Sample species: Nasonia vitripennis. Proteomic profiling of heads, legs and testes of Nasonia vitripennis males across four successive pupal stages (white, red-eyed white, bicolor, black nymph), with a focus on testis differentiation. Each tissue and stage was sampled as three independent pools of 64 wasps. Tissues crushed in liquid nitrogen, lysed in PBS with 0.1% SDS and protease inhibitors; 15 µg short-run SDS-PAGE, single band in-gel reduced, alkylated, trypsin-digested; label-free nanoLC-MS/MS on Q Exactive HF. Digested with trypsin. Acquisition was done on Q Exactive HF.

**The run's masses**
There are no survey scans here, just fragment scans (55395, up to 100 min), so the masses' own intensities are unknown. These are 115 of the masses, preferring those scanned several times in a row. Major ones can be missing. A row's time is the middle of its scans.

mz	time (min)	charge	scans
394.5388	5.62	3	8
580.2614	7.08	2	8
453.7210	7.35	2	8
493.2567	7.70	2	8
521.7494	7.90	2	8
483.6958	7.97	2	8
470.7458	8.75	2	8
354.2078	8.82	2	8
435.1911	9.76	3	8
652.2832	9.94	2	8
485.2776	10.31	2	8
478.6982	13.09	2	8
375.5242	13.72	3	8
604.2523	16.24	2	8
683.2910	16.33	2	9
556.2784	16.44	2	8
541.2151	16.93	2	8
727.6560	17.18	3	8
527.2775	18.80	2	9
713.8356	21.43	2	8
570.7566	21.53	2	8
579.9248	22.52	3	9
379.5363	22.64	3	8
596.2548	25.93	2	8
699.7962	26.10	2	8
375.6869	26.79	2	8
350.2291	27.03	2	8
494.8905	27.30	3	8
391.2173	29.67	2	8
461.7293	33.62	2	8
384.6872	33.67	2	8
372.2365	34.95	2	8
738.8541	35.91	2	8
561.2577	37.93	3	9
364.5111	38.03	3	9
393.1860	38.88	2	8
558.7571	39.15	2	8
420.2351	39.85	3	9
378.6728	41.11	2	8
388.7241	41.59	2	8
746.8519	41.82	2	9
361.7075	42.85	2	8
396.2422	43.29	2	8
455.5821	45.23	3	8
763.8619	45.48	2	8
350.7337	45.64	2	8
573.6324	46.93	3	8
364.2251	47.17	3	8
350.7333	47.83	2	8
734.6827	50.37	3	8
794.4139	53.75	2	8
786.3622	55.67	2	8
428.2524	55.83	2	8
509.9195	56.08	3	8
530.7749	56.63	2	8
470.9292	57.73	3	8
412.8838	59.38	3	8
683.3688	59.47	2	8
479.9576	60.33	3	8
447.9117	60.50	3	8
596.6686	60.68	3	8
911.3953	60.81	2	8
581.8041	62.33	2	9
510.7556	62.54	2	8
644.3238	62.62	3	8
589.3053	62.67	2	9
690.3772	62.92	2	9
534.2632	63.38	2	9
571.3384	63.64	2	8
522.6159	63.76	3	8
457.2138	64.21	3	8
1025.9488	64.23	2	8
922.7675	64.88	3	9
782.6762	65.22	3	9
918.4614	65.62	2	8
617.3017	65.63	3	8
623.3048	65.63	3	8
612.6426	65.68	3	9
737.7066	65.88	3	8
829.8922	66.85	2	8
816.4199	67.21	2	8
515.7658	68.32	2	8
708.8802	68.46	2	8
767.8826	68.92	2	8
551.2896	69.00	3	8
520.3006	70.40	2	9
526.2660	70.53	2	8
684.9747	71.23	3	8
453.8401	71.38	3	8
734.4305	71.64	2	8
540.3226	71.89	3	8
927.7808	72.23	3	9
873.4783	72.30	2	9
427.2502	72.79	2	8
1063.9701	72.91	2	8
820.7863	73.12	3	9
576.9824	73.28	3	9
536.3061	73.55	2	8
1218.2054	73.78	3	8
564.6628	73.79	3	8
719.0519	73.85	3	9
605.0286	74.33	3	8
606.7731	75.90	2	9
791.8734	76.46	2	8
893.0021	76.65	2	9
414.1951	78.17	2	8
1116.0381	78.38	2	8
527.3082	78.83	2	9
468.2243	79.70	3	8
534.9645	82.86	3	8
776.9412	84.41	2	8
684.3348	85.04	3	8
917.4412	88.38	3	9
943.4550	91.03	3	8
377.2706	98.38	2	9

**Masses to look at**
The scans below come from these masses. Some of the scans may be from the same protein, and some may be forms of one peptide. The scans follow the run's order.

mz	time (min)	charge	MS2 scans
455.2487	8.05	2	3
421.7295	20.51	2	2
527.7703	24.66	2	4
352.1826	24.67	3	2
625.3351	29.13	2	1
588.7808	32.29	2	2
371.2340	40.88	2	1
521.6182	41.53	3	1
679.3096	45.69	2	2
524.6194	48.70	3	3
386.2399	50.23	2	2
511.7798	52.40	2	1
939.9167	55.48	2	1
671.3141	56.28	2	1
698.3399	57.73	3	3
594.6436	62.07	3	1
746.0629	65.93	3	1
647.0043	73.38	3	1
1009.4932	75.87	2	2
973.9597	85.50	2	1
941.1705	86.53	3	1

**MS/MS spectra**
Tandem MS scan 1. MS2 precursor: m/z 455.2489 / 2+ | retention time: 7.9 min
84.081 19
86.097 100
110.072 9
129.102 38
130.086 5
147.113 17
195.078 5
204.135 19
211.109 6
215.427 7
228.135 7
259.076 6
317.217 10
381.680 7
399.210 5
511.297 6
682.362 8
Assignments:
* 147.113 = y1
* 204.135 = y2
* 317.217 = y3
* 682.362 = y6
* 228.135 = b2
* 129.102 = y1-H2O
* 130.086 = y1-NH3
* 211.109 = b2-NH3
* 84.081 = K-NH3 immonium
* 86.097 = L/I immonium
* 110.072 = H immonium
Suggested sequence: LNNNHLGK (99%)
Source protein: Myosin heavy chain, muscle (A0A7M7QTN5)

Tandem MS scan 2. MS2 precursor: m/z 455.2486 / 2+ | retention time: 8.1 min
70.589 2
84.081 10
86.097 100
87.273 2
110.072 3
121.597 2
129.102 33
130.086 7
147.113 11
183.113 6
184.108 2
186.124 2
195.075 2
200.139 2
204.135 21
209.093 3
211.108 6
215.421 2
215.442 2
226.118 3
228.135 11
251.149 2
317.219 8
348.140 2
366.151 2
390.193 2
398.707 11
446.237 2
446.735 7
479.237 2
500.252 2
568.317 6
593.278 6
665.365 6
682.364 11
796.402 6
Same precursor as scan 1 and at about the same time. Recurring here: scan 1's b2, y1, y2, y3 and y6.
Assignments:
* 147.113 = y1
* 204.135 = y2
* 317.219 = y3
* 568.317 = y5
* 682.364 = y6
* 796.402 = y7
* 398.707 = y7²⁺
* 228.135 = b2
* 593.278 = b5
* 129.102 = y1-H2O
* 130.086 = y1-NH3
* 186.124 = y2-H2O
* 390.193 = y7-NH3²⁺
* 211.108 = b2-NH3
* 200.139 = a2
* 446.735 = precursor-NH3²⁺
* 251.149 = internal HL
* 366.151 = internal NNH
* 479.237 = internal NNHL
* 84.081 = K-NH3 immonium
* 86.097 = L/I immonium
* 110.072 = H immonium
Suggested sequence: LNNNHLGK (99%)
Source protein: Myosin heavy chain, muscle (A0A7M7QTN5)

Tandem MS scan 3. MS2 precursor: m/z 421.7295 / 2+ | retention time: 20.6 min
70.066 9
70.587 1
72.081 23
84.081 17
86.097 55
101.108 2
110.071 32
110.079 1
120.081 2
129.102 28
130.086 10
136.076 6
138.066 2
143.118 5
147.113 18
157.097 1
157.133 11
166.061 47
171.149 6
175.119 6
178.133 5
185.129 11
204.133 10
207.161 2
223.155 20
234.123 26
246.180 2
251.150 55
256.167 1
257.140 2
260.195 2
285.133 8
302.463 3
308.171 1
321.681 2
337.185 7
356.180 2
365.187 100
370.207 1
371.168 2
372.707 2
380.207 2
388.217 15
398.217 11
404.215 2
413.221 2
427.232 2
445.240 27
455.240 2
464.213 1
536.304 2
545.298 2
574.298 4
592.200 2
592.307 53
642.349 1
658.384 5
Assignments:
* 147.113 = y1
* 204.133 = y2
* 388.217 = y4
* 445.240 = y5
* 592.307 = y6
* 365.187 = y7²⁺
* 251.150 = b2
* 398.217 = b3
* 455.240 = b4
* 129.102 = y1-H2O
* 130.086 = y1-NH3
* 370.207 = y4-H2O
* 427.232 = y5-H2O
* 574.298 = y6-H2O
* 356.180 = y7-H2O²⁺
* 380.207 = b3-H2O
* 223.155 = a2
* 257.140 = internal HF-CO
* 285.133 = internal HF
* 70.066 = P immonium
* 84.081 = K-NH3 immonium
* 86.097 = L/I immonium
* 101.108 = K immonium
* 110.071 = H immonium
* 120.081 = F immonium
Suggested sequence: IHFGPSGK (99%)
Source protein: Myosin heavy chain, muscle (A0A7M7QTN5)

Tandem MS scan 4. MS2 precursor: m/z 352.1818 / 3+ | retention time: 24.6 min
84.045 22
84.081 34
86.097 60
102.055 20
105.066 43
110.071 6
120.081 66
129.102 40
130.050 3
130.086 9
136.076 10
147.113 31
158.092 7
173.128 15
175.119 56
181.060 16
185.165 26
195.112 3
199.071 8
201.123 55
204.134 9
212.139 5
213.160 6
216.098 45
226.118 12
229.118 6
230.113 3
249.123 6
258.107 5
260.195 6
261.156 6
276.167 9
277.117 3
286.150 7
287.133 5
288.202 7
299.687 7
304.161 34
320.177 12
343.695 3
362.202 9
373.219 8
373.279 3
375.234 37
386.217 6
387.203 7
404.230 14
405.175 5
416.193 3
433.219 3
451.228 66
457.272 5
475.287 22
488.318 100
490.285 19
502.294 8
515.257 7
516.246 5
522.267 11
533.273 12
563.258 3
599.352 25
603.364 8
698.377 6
Assignments:
* 175.119 = y1
* 304.161 = y2
* 451.228 = y3
* 226.118 = y3²⁺
* 522.267 = y4
* 276.167 = b2
* 404.230 = b3
* 533.273 = b4
* 158.092 = y1-NH3
* 286.150 = y2-H2O
* 287.133 = y2-NH3
* 433.219 = y3-H2O
* 386.217 = b3-H2O
* 387.203 = b3-NH3
* 515.257 = b4-H2O
* 516.246 = b4-NH3
* 405.175 = internal FQE
* 84.045 = E-H2O immonium
* 84.081 = K-NH3 immonium
* 102.055 = E immonium
* 120.081 = F immonium
Suggested sequence: KFQEAFER (99%)
Source protein: Myosin heavy chain, muscle (A0A7M7QTN5)

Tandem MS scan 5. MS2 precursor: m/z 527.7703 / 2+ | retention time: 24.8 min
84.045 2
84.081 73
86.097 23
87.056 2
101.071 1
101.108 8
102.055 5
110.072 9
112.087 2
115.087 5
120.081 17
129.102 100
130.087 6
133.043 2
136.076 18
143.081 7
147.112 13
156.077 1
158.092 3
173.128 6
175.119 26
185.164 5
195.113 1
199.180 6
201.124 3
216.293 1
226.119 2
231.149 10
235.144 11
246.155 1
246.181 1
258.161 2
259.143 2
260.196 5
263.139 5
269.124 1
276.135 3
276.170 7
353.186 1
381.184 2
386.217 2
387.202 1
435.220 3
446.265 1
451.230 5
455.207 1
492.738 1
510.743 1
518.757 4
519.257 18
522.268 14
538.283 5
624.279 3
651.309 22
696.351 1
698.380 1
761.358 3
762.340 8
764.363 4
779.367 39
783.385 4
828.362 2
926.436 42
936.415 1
The same neutral mass as scan 4, at another charge and at about the same time. The peaks in common include scan 4's b2, y1, y3 and y4.
Assignments:
* 175.119 = y1
* 451.230 = y3
* 522.268 = y4
* 651.309 = y5
* 779.367 = y6
* 926.436 = y7
* 276.170 = b2
* 158.092 = y1-NH3
* 761.358 = y6-H2O
* 762.340 = y6-NH3
* 381.184 = y6-H2O²⁺
* 455.207 = y7-NH3²⁺
* 258.161 = b2-H2O
* 259.143 = b2-NH3
* 386.217 = b3-H2O
* 387.202 = b3-NH3
* 101.108 = a1
* 519.257 = precursor-NH3²⁺
* 84.045 = E-H2O immonium
* 84.081 = K-NH3 immonium
* 101.071 = Q immonium
* 102.055 = E immonium
* 112.087 = R-NH3 immonium
* 120.081 = F immonium
Suggested sequence: KFQEAFER (99%)
Source protein: Myosin heavy chain, muscle (A0A7M7QTN5)

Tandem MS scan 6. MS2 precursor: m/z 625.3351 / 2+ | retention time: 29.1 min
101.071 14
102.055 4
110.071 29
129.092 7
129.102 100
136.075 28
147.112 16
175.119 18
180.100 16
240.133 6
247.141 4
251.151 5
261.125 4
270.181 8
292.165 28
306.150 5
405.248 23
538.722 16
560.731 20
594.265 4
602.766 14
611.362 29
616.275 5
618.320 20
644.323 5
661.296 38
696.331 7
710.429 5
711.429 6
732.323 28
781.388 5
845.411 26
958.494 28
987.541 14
Assignments:
* 147.112 = y1
* 661.296 = y6
* 732.323 = y7
* 845.411 = y8
* 958.494 = y9
* 292.165 = b2
* 405.248 = b3
* 129.102 = y1-H2O
* 240.133 = internal APA
* 136.075 = Y immonium
Suggested sequence: YKIIAPAAC[Carbamidomethyl]DK (99%)
Source protein: Myosin heavy chain, muscle (A0A7M7QTN5)

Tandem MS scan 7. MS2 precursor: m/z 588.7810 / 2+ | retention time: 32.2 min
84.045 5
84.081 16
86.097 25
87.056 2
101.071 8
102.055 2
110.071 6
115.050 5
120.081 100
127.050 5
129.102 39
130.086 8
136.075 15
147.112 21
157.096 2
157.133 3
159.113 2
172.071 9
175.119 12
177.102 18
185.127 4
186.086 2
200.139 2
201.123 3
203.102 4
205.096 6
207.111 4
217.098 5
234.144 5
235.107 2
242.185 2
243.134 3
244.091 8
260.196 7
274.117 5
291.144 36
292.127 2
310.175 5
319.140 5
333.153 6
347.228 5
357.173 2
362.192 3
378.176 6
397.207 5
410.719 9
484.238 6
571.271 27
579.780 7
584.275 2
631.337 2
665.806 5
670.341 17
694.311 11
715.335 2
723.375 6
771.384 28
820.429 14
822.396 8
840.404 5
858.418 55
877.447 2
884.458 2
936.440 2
Assignments:
* 147.112 = y1
* 310.175 = y2
* 397.207 = y3
* 484.238 = y4
* 571.271 = y5
* 670.341 = y6
* 771.384 = y7
* 858.418 = y8
* 115.050 = b2
* 172.071 = b3
* 319.140 = b4
* 129.102 = y1-H2O
* 130.086 = y1-NH3
* 840.404 = y8-H2O
* 87.056 = a2
* 291.144 = a4
* 177.102 = internal GF-CO
* 201.123 = internal TV
* 205.096 = internal GF
* 207.111 = internal FS-CO
* 217.098 = internal FS-H2O
* 235.107 = internal FS
* 274.117 = internal GFS-H2O
* 292.127 = internal GFS
* 84.081 = K-NH3 immonium
* 120.081 = F immonium
* 136.075 = Y immonium
Suggested sequence: GGGFSTVSSSYK (99%)
Source protein: Myosin heavy chain, muscle (A0A7M7QTN5)

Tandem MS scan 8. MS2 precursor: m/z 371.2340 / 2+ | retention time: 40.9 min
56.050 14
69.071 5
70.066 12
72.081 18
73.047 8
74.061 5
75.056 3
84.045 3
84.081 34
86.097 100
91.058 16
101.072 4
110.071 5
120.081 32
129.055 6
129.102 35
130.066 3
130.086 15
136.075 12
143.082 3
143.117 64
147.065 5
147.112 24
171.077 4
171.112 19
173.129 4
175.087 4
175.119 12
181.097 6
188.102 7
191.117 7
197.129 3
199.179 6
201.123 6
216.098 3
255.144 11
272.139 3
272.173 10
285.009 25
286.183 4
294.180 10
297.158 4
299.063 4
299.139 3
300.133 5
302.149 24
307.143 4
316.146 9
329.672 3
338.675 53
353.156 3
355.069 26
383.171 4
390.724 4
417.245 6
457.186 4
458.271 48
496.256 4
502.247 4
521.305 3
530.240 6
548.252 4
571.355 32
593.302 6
Assignments:
* 175.119 = y1
* 272.173 = y2
* 458.271 = y4
* 571.355 = y5
* 286.183 = y5²⁺
* 171.112 = b2
* 255.144 = y2-NH3
* 143.117 = a2
* 70.066 = P immonium
* 72.081 = V immonium
* 86.097 = L/I immonium
Suggested sequence: GIISVPR (90%)
Source protein: Glycerate kinase (100124224, A0A7M7GDC9)

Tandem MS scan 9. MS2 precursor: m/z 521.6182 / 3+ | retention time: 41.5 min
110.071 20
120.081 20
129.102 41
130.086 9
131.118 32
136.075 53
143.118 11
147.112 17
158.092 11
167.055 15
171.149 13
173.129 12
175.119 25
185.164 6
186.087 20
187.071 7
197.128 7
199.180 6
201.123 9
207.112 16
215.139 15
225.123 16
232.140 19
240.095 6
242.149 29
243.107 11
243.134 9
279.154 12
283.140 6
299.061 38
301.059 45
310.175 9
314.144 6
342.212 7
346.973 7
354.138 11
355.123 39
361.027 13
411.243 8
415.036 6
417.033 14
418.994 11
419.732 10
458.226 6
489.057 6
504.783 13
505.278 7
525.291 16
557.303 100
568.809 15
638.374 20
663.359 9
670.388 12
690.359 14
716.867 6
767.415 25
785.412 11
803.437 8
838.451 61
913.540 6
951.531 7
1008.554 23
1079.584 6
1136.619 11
Assignments:
* 175.119 = y1
* 411.243 = y3
* 525.291 = y4
* 638.374 = y5
* 767.415 = y6
* 838.451 = y7
* 419.732 = y7²⁺
* 951.531 = y8
* 1008.554 = y9
* 504.783 = y9²⁺
* 1079.584 = y10
* 1136.619 = y11
* 568.809 = y11²⁺
* 242.149 = b2
* 158.092 = y1-NH3
* 716.867 = y14-NH3²⁺
* 225.123 = b2-NH3
* 186.087 = internal GAG
* 243.107 = internal NAG
* 314.144 = internal QNA
* 110.071 = H immonium
Suggested sequence: LQNAGAGIAELNHVR (99%)
Source protein: Glycerate kinase (100124224, A0A7M7GDC9)

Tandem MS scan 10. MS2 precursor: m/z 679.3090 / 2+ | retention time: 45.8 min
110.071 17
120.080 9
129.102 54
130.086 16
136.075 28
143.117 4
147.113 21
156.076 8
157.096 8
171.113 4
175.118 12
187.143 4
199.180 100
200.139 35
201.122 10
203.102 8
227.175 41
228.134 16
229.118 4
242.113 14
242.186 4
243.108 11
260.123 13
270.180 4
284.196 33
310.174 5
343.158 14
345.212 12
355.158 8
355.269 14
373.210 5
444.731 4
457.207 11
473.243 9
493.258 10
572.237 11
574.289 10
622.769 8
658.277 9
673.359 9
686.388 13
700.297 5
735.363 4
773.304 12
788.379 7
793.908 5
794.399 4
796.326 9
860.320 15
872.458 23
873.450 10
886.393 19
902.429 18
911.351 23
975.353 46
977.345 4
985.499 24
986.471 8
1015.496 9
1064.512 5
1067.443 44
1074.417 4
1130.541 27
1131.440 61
Assignments:
* 147.113 = y1
* 310.174 = y2
* 457.207 = y3
* 572.237 = y4
* 700.297 = y5
* 860.320 = y6
* 975.353 = y7
* 1074.417 = y8
* 1131.440 = y9
* 622.769 = y10²⁺
* 227.175 = b2
* 284.196 = b3
* 129.102 = y1-H2O
* 130.086 = y1-NH3
* 796.326 = y6-CH4SO
* 911.351 = y7-CH4SO
* 1067.443 = y9-CH4SO
* 199.180 = a2
* 270.180 = internal LGV
* 136.075 = Y immonium
Suggested sequence: LLGVDC[Carbamidomethyl]QDM[Oxidation]YK (99%)
Source protein: Myosin heavy chain, muscle (A0A7M7QTN5)

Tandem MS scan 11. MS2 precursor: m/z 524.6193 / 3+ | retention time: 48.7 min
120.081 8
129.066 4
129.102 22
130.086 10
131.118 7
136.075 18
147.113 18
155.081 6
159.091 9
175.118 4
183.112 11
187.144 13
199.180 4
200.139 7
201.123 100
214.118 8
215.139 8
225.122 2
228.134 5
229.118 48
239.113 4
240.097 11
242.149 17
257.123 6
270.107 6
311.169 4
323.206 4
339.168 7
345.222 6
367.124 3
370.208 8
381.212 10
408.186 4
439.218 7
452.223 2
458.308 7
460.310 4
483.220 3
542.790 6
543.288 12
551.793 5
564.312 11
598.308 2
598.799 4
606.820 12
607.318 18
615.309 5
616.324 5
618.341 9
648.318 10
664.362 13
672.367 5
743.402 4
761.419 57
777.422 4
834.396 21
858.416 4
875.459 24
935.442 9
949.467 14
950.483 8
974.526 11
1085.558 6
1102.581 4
Assignments:
* 147.113 = y1
* 439.218 = y3
* 664.362 = y5
* 761.419 = y6
* 381.212 = y6²⁺
* 875.459 = y7
* 974.526 = y8
* 1102.581 = y9
* 551.793 = y9²⁺
* 672.367 = y11²⁺
* 229.118 = b2
* 598.308 = b5
* 129.102 = y1-H2O
* 130.086 = y1-NH3
* 743.402 = y6-H2O
* 1085.558 = y9-NH3
* 542.790 = y9-H2O²⁺
* 543.288 = y9-NH3²⁺
* 606.820 = y10-H2O²⁺
* 607.318 = y10-NH3²⁺
* 201.123 = a2
* 200.139 = internal QV-CO
* 214.118 = internal VN
* 228.134 = internal QV
* 242.149 = internal LQ
* 257.123 = internal QQ
* 311.169 = internal VNP
* 323.206 = internal PPK
* 370.208 = internal LQQ
* 615.309 = internal PPKYE
* 136.075 = Y immonium
Suggested sequence: DLLQQVNPPKYEK (99%)
Source protein: Myosin heavy chain, muscle (A0A7M7QTN5)

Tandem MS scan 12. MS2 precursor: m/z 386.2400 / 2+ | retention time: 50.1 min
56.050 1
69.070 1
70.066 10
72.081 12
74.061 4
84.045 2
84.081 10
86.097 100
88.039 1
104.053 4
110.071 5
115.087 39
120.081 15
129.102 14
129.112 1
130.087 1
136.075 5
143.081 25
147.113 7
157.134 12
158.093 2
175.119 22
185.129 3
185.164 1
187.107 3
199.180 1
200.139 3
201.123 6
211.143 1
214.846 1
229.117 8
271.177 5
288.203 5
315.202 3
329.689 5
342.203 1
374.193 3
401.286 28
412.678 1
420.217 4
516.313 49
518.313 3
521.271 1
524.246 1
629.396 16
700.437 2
Assignments:
* 175.119 = y1
* 288.203 = y2
* 401.286 = y3
* 516.313 = y4
* 629.396 = y5
* 315.202 = y5²⁺
* 700.437 = y6
* 143.081 = b2
* 158.093 = y1-NH3
* 271.177 = y2-NH3
* 342.203 = y6-NH3²⁺
* 115.087 = a2
* 157.134 = internal AI-CO
* 185.129 = internal AI
* 201.123 = internal ID-CO
* 229.117 = internal ID
* 86.097 = L/I immonium
* 88.039 = D immonium
* 129.112 = R immonium
Suggested sequence: AAIDILR (99%)
Source protein: Glycerate kinase (100124224, A0A7M7GDC9)

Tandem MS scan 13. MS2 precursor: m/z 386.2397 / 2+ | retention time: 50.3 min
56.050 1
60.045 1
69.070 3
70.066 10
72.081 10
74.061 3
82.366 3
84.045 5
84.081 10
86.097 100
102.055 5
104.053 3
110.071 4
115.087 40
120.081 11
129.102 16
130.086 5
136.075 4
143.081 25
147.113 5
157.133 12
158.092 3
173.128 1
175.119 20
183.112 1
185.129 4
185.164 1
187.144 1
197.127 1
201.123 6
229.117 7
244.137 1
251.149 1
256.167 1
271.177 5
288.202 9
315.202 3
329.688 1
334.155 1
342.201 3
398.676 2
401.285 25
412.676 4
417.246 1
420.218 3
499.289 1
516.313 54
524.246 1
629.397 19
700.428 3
The same precursor as scan 12 and at about the same time. The peaks in common include scan 12's b2, y1, y2, y3, y4, y5, y5²⁺ and y6.
Assignments:
* 175.119 = y1
* 288.202 = y2
* 401.285 = y3
* 516.313 = y4
* 629.397 = y5
* 315.202 = y5²⁺
* 700.428 = y6
* 143.081 = b2
* 256.167 = b3
* 158.092 = y1-NH3
* 271.177 = y2-NH3
* 499.289 = y4-NH3
* 115.087 = a2
* 157.133 = internal AI-CO
* 185.129 = internal AI
* 201.123 = internal ID-CO
* 229.117 = internal ID
* 342.201 = internal IDI
* 86.097 = L/I immonium
Suggested sequence: AAIDILR (99%)
Source protein: Glycerate kinase (100124224, A0A7M7GDC9)

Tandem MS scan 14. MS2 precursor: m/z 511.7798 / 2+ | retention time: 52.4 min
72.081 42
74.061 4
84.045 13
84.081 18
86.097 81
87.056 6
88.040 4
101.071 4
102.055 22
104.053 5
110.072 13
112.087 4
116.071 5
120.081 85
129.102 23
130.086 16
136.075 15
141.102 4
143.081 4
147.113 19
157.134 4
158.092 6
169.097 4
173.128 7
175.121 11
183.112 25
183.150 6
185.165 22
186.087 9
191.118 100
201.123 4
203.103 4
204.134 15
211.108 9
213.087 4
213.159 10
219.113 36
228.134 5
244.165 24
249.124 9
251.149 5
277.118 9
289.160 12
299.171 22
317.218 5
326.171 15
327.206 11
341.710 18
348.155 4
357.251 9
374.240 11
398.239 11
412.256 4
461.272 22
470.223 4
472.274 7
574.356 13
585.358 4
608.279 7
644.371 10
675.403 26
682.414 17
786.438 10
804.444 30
Assignments:
* 147.113 = y1
* 204.134 = y2
* 317.218 = y3
* 374.240 = y4
* 461.272 = y5
* 574.356 = y6
* 675.403 = y7
* 804.444 = y8
* 219.113 = b2
* 348.155 = b3
* 129.102 = y1-H2O
* 130.086 = y1-NH3
* 786.438 = y8-H2O
* 191.118 = a2
* 173.128 = internal LS-CO
* 183.112 = internal LS-H2O
* 201.123 = internal LS
* 228.134 = internal GLG
* 249.124 = internal FE-CO
* 277.118 = internal FE
* 74.061 = T immonium
* 84.045 = E-H2O immonium
* 84.081 = K-NH3 immonium
* 86.097 = L/I immonium
* 102.055 = E immonium
* 120.081 = F immonium
Suggested sequence: AFETLSGLGK (99%)
Source protein: Glycerate kinase (100124224, A0A7M7GDC9)

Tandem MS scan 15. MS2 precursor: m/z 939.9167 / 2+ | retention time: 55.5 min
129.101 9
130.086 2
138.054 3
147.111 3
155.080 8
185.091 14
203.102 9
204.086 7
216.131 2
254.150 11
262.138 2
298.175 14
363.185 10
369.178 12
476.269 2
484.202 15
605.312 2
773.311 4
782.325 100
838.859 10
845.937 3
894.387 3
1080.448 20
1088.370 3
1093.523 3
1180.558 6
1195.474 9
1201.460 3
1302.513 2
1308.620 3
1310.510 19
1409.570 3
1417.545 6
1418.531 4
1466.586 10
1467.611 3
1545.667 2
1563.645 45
Assignments:
* 147.111 = y1
* 262.138 = y2
* 363.185 = y3
* 476.269 = y4
* 605.312 = y5
* 894.387 = y7
* 1080.448 = y9
* 1195.474 = y10
* 1310.510 = y11
* 1409.570 = y12
* 1466.586 = y13
* 1563.645 = y14
* 782.325 = y14²⁺
* 838.859 = y15²⁺
* 203.102 = b2
* 129.101 = y1-H2O
* 130.086 = y1-NH3
* 773.311 = y14-H2O²⁺
* 185.091 = b2-H2O
* 298.175 = b3-H2O
* 155.080 = internal PG
* 254.150 = internal PGV
* 369.178 = internal PGVD
* 484.202 = internal PGVDD
Suggested sequence: TTIPGVDDGEEC[Carbamidomethyl]ELTDK (99%)
Source protein: Myosin heavy chain, muscle (A0A7M7QTN5)

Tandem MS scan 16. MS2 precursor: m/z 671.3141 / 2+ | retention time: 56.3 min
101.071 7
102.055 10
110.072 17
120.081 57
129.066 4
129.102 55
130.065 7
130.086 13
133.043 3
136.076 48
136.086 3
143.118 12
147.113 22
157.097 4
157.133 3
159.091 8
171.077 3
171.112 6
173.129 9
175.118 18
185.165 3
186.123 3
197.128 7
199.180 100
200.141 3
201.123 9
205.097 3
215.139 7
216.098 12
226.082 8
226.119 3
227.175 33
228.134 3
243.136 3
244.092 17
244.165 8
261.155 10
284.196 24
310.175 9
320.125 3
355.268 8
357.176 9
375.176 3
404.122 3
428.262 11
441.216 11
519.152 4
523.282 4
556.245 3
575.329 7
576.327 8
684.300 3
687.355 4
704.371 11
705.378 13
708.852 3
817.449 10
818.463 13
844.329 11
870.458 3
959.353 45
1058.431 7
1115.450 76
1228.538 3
Against scan 10, the neutral mass is about 15.99 Da lighter. Shared peaks include scan 10's b2, b3, y1 and y2. Moved by the same mass: that scan's y3 to 441.216, y4 to 556.245, y5 to 684.300, y6 to 844.329, y7 to 959.353.
Assignments:
* 147.113 = y1
* 310.175 = y2
* 441.216 = y3
* 556.245 = y4
* 684.300 = y5
* 844.329 = y6
* 959.353 = y7
* 1058.431 = y8
* 1115.450 = y9
* 1228.538 = y10
* 227.175 = b2
* 284.196 = b3
* 129.102 = y1-H2O
* 130.086 = y1-NH3
* 199.180 = a2
* 143.118 = internal LG-CO
* 157.097 = internal GV
* 171.112 = internal LG
* 216.098 = internal QD-CO
* 244.092 = internal QD
* 404.122 = internal DC[Carbamidomethyl]Q
* 519.152 = internal DC[Carbamidomethyl]QD
* 101.071 = Q immonium
* 133.043 = C(cam) immonium
* 136.076 = Y immonium
Suggested sequence: LLGVDC[Carbamidomethyl]QDMYK (99%)
Source protein: Myosin heavy chain, muscle (A0A7M7QTN5)

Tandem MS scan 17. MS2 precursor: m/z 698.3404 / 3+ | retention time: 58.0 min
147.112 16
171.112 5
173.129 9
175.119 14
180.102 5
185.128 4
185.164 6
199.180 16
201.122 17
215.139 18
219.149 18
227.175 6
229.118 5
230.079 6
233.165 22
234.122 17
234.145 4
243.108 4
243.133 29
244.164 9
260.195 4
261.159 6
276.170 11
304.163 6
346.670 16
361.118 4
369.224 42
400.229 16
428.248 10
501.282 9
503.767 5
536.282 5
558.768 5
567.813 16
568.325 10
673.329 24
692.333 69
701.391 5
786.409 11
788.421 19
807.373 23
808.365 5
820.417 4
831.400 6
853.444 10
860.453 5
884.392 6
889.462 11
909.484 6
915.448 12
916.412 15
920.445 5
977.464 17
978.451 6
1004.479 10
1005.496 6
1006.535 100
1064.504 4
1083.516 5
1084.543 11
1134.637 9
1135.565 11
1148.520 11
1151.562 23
Assignments:
* 175.119 = y1
* 692.333 = y5
* 346.670 = y5²⁺
* 920.445 = y7
* 977.464 = y8
* 1064.504 = y9
* 673.329 = b6
* 786.409 = b7
* 915.448 = b8
* 558.768 = b10²⁺
* 361.118 = internal C[Carbamidomethyl]AE
Suggested sequence: KC[Carbamidomethyl]AEAILENSGLDPEQYR (99%)
Source protein: Myosin heavy chain, muscle (A0A7M7QTN5)

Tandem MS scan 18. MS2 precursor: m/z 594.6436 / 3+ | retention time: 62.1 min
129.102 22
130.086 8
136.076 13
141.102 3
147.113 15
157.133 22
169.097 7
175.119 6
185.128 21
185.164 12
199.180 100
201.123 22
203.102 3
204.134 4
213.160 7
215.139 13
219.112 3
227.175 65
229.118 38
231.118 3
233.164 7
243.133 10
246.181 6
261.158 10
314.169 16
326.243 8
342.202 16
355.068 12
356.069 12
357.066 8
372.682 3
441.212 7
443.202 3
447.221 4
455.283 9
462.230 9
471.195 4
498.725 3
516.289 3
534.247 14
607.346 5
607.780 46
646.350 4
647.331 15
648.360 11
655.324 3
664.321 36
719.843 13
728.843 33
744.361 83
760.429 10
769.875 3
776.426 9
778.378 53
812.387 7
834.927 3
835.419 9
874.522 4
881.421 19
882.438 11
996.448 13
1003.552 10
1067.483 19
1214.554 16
Assignments:
* 147.113 = y1
* 204.134 = y2
* 261.158 = y3
* 462.230 = y6
* 744.361 = y9
* 372.682 = y9²⁺
* 881.421 = y10
* 441.212 = y10²⁺
* 996.448 = y11
* 498.725 = y11²⁺
* 1067.483 = y12
* 534.247 = y12²⁺
* 1214.554 = y13
* 607.780 = y13²⁺
* 664.321 = y14²⁺
* 728.843 = y15²⁺
* 778.378 = y16²⁺
* 834.927 = y17²⁺
* 227.175 = b2
* 326.243 = b3
* 455.283 = b4
* 129.102 = y1-H2O
* 130.086 = y1-NH3
* 719.843 = y15-H2O²⁺
* 199.180 = a2
* 185.164 = internal LV-CO
* 201.123 = internal VE-CO
* 213.160 = internal LV
* 215.139 = internal EI-CO
* 219.112 = internal FA
* 229.118 = internal VE
* 243.133 = internal EI
* 342.202 = internal LVE
* 447.221 = internal IFAD
* 471.195 = internal FADH
Suggested sequence: LLVEIFADHPGQSGGGGK (99%)
Source protein: Myosin heavy chain, muscle (A0A7M7QTN5)

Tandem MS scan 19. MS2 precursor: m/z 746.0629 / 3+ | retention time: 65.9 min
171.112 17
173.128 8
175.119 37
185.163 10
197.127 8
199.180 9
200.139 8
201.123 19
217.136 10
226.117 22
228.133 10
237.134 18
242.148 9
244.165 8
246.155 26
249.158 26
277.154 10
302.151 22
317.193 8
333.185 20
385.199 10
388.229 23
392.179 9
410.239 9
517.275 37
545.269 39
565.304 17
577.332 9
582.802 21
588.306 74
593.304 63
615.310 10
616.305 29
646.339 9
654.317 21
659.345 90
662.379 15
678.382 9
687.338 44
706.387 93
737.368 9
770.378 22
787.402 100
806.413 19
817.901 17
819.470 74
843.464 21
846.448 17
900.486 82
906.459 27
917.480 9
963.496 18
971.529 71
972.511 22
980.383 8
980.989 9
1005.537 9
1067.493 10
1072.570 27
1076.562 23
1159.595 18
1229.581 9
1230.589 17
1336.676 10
Assignments:
* 175.119 = y1
* 246.155 = y2
* 317.193 = y3
* 388.229 = y4
* 517.275 = y5
* 588.306 = y6
* 659.345 = y7
* 787.402 = y8
* 900.486 = y9
* 971.529 = y10
* 1072.570 = y11
* 1159.595 = y12
* 237.134 = b2
* 593.304 = b5
* 706.387 = b6
* 819.470 = b7
* 410.239 = b7²⁺
* 582.802 = b11²⁺
* 1336.676 = b13
* 770.378 = y8-NH3
* 385.199 = y8-H2O²⁺
* 565.304 = a5
* 171.112 = internal IG
* 200.139 = internal NI-CO
* 228.133 = internal NI
* 242.148 = internal LQ
Suggested sequence: HVENIIIGSNSTALQAAEAAAR (99%)
Source protein: Glycerate kinase (100124224, A0A7M7GDC9)

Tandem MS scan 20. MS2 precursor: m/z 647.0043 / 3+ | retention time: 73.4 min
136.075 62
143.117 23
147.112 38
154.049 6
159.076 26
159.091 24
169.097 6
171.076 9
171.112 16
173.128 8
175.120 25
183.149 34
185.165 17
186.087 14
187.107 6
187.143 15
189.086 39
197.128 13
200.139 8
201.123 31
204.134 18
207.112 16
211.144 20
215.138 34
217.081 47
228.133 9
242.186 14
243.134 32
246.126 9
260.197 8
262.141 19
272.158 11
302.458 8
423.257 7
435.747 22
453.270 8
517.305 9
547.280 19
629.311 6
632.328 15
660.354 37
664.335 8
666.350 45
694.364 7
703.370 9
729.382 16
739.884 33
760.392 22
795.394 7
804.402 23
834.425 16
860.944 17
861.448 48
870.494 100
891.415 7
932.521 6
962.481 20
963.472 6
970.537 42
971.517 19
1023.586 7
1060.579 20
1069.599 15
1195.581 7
Assignments:
* 147.112 = y1
* 260.197 = y2
* 423.257 = y3
* 834.425 = y14²⁺
* 159.076 = b2
* 272.158 = b3
* 891.415 = b9
* 136.075 = Y immonium
Suggested sequence: TGLTGTNVM[Oxidation]DLHFIYIK (90%)
Source protein: Glycerate kinase (100124224, A0A7M7GDC9)
Likely also present: IKPTTPFGQVPILEVDGK, 3+, precursor 647.03. Ions: y2 204.134, b2 242.186, y6 660.354, y8 870.494, b9 970.537, b10 1069.599

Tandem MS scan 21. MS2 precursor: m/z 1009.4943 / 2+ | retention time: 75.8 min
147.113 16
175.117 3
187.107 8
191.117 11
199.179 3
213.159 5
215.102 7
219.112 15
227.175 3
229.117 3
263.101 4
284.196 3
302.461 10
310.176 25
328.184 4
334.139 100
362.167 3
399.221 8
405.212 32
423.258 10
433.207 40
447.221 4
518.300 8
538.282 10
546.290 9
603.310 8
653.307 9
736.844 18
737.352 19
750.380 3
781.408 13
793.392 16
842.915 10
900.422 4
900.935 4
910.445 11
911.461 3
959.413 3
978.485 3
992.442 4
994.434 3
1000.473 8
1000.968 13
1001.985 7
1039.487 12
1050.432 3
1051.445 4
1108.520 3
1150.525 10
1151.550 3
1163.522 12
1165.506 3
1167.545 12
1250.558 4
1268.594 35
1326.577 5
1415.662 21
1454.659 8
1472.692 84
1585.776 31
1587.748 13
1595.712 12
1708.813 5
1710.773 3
Assignments:
* 147.113 = y1
* 310.176 = y2
* 423.258 = y3
* 538.282 = y4
* 653.307 = y5
* 781.408 = y6
* 910.445 = y7
* 1039.487 = y8
* 1167.545 = y9
* 1268.594 = y10
* 1415.662 = y11
* 1472.692 = y12
* 736.844 = y12²⁺
* 1585.776 = y13
* 793.392 = y13²⁺
* 842.915 = y14²⁺
* 900.422 = y15²⁺
* 219.112 = b2
* 334.139 = b3
* 433.207 = b4
* 546.290 = b5
* 603.310 = b6
* 750.380 = b7
* 1108.520 = b10
* 1595.712 = b14
* 1708.813 = b15
* 1150.525 = y9-NH3
* 1454.659 = y12-H2O
* 191.117 = a2
* 405.212 = a4
* 1000.473 = precursor-H2O²⁺
* 1000.968 = precursor-NH3²⁺
* 187.107 = internal DV-CO
* 213.159 = internal VL
* 215.102 = internal DV
* 229.117 = internal DI
* 263.101 = internal FD
* 328.184 = internal DVL
* 362.167 = internal FDV
* 737.352 = y12²⁺ 13C
Suggested sequence: AFDVLGFTQEEKDDIYK (99%)
Source protein: Myosin heavy chain, muscle (A0A7M7QTN5)

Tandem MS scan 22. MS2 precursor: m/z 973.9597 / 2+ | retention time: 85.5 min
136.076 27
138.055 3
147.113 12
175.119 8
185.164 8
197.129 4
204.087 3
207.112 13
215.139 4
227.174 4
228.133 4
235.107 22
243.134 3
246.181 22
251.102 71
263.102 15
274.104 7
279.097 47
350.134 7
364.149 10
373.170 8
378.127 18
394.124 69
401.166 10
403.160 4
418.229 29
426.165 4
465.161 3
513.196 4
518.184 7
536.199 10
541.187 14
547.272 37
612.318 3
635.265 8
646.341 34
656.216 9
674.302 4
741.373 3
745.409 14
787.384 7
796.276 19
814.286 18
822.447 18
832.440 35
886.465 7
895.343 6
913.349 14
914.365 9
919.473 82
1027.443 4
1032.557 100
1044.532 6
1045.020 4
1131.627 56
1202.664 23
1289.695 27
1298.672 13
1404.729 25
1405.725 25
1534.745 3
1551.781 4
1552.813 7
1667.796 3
Assignments:
* 147.113 = y1
* 246.181 = y2
* 418.229 = y4
* 547.272 = y5
* 646.341 = y6
* 745.409 = y7
* 832.440 = y8
* 919.473 = y9
* 1032.557 = y10
* 1131.627 = y11
* 1202.664 = y12
* 1289.695 = y13
* 1404.729 = y14
* 1551.781 = y15
* 279.097 = b2
* 394.124 = b3
* 541.187 = b4
* 656.216 = b5
* 814.286 = b7
* 913.349 = b8
* 1534.745 = y15-NH3
* 796.276 = b7-H2O
* 895.343 = b8-H2O
* 251.102 = a2
* 513.196 = a4
* 235.107 = internal DF-CO
* 263.102 = internal DF
* 274.104 = internal DSA
* 350.134 = internal FDS
* 373.170 = internal DSAV
* 378.127 = internal DFD
* 401.166 = internal VEGD
* 426.165 = internal YDF
* 465.161 = internal DFDS
* 136.076 = Y immonium
* 1405.725 = y14 13C
Suggested sequence: DYDFDSAVLSSVVEGDVK picked at isotope +2 (99%)
Source protein: Glycerate kinase (100124224, A0A7M7GDC9)

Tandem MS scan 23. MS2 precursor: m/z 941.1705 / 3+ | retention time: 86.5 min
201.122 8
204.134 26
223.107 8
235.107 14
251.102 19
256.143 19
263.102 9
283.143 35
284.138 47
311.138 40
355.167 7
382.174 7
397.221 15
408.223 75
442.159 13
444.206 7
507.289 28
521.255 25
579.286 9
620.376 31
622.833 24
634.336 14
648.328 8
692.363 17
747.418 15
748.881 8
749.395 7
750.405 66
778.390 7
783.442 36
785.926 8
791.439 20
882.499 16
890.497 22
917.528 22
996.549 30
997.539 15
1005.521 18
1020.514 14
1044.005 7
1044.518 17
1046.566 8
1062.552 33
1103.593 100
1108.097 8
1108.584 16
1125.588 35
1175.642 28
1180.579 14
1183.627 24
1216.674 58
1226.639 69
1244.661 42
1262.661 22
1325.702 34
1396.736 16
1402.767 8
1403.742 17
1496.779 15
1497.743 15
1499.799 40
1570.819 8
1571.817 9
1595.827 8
Assignments:
* 204.134 = y2
* 408.223 = y4
* 507.289 = y5
* 620.376 = y6
* 783.442 = y7
* 882.499 = y8
* 996.549 = y9
* 1125.588 = y10
* 1226.639 = y11
* 1325.702 = y12
* 1396.736 = y13
* 579.286 = b5
* 692.363 = b6
* 791.439 = b7
* 890.497 = b8
* 1005.521 = b9
* 1062.552 = b10
* 1175.642 = b11
* 1262.661 = b12
* 1496.779 = b14
* 748.881 = b14²⁺
* 1595.827 = b15
* 1108.584 = y10-NH3
* 1244.661 = b12-H2O
* 622.833 = b12-H2O²⁺
* 201.122 = internal IS
* 223.107 = internal SY-CO
* 235.107 = internal YA
* 251.102 = internal SY
* 444.206 = internal VTEN
Suggested sequence: LVDNHLVVDGISYAVTENVYLVGFGK (90%)
Source protein: Glycerate kinase (100124224, A0A7M7GDC9)

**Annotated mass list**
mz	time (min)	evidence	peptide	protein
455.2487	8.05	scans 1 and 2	LNNNHLGK	Myosin heavy chain, muscle (A0A7M7QTN5)
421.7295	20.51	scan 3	IHFGPSGK	Myosin heavy chain, muscle (A0A7M7QTN5)
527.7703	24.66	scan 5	KFQEAFER	Myosin heavy chain, muscle (A0A7M7QTN5)
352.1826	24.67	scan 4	KFQEAFER	Myosin heavy chain, muscle (A0A7M7QTN5)
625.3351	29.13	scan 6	YKIIAPAAC[Carbamidomethyl]DK	Myosin heavy chain, muscle (A0A7M7QTN5)
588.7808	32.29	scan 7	GGGFSTVSSSYK	Myosin heavy chain, muscle (A0A7M7QTN5)
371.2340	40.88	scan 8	GIISVPR	Glycerate kinase (A0A7M7GDC9)
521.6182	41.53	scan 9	LQNAGAGIAELNHVR	Glycerate kinase (A0A7M7GDC9)
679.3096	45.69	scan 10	LLGVDC[Carbamidomethyl]QDM[Oxidation]YK	Myosin heavy chain, muscle (A0A7M7QTN5)
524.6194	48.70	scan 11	DLLQQVNPPKYEK	Myosin heavy chain, muscle (A0A7M7QTN5)
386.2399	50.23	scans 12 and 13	AAIDILR	Glycerate kinase (A0A7M7GDC9)
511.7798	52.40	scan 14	AFETLSGLGK	Glycerate kinase (A0A7M7GDC9)
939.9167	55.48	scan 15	TTIPGVDDGEEC[Carbamidomethyl]ELTDK	Myosin heavy chain, muscle (A0A7M7QTN5)
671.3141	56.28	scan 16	LLGVDC[Carbamidomethyl]QDMYK	Myosin heavy chain, muscle (A0A7M7QTN5)
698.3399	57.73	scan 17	KC[Carbamidomethyl]AEAILENSGLDPEQYR	Myosin heavy chain, muscle (A0A7M7QTN5)
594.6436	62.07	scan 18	LLVEIFADHPGQSGGGGK	Myosin heavy chain, muscle (A0A7M7QTN5)
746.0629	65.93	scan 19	HVENIIIGSNSTALQAAEAAAR	Glycerate kinase (A0A7M7GDC9)
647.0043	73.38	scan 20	TGLTGTNVM[Oxidation]DLHFIYIK	Glycerate kinase (A0A7M7GDC9)
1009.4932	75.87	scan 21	AFDVLGFTQEEKDDIYK	Myosin heavy chain, muscle (A0A7M7QTN5)
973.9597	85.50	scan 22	DYDFDSAVLSSVVEGDVK picked at isotope +2	Glycerate kinase (A0A7M7GDC9)
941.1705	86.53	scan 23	LVDNHLVVDGISYAVTENVYLVGFGK	Glycerate kinase (A0A7M7GDC9)

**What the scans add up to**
- Scans 1, 2, 3, 4, 5, 6, 7, 10, 11, 15, 16, 17, 18 and 21: 11 peptides of Myosin heavy chain, muscle (A0A7M7QTN5). These scans cover residues 75-87, 250-257, 318-351, 387-397, 552-559, 617-634, 644-655, 725-735, 742-759 and 860-867 of its 1965 residues.
- Scans 8, 9, 12, 13, 14, 19, 20, 22 and 23: 8 peptides of Glycerate kinase (100124224, A0A7M7GDC9). These scans cover residues 79-104, 124-130, 210-224, 276-282, 319-358, 407-416 and 556-572 of its 580 residues.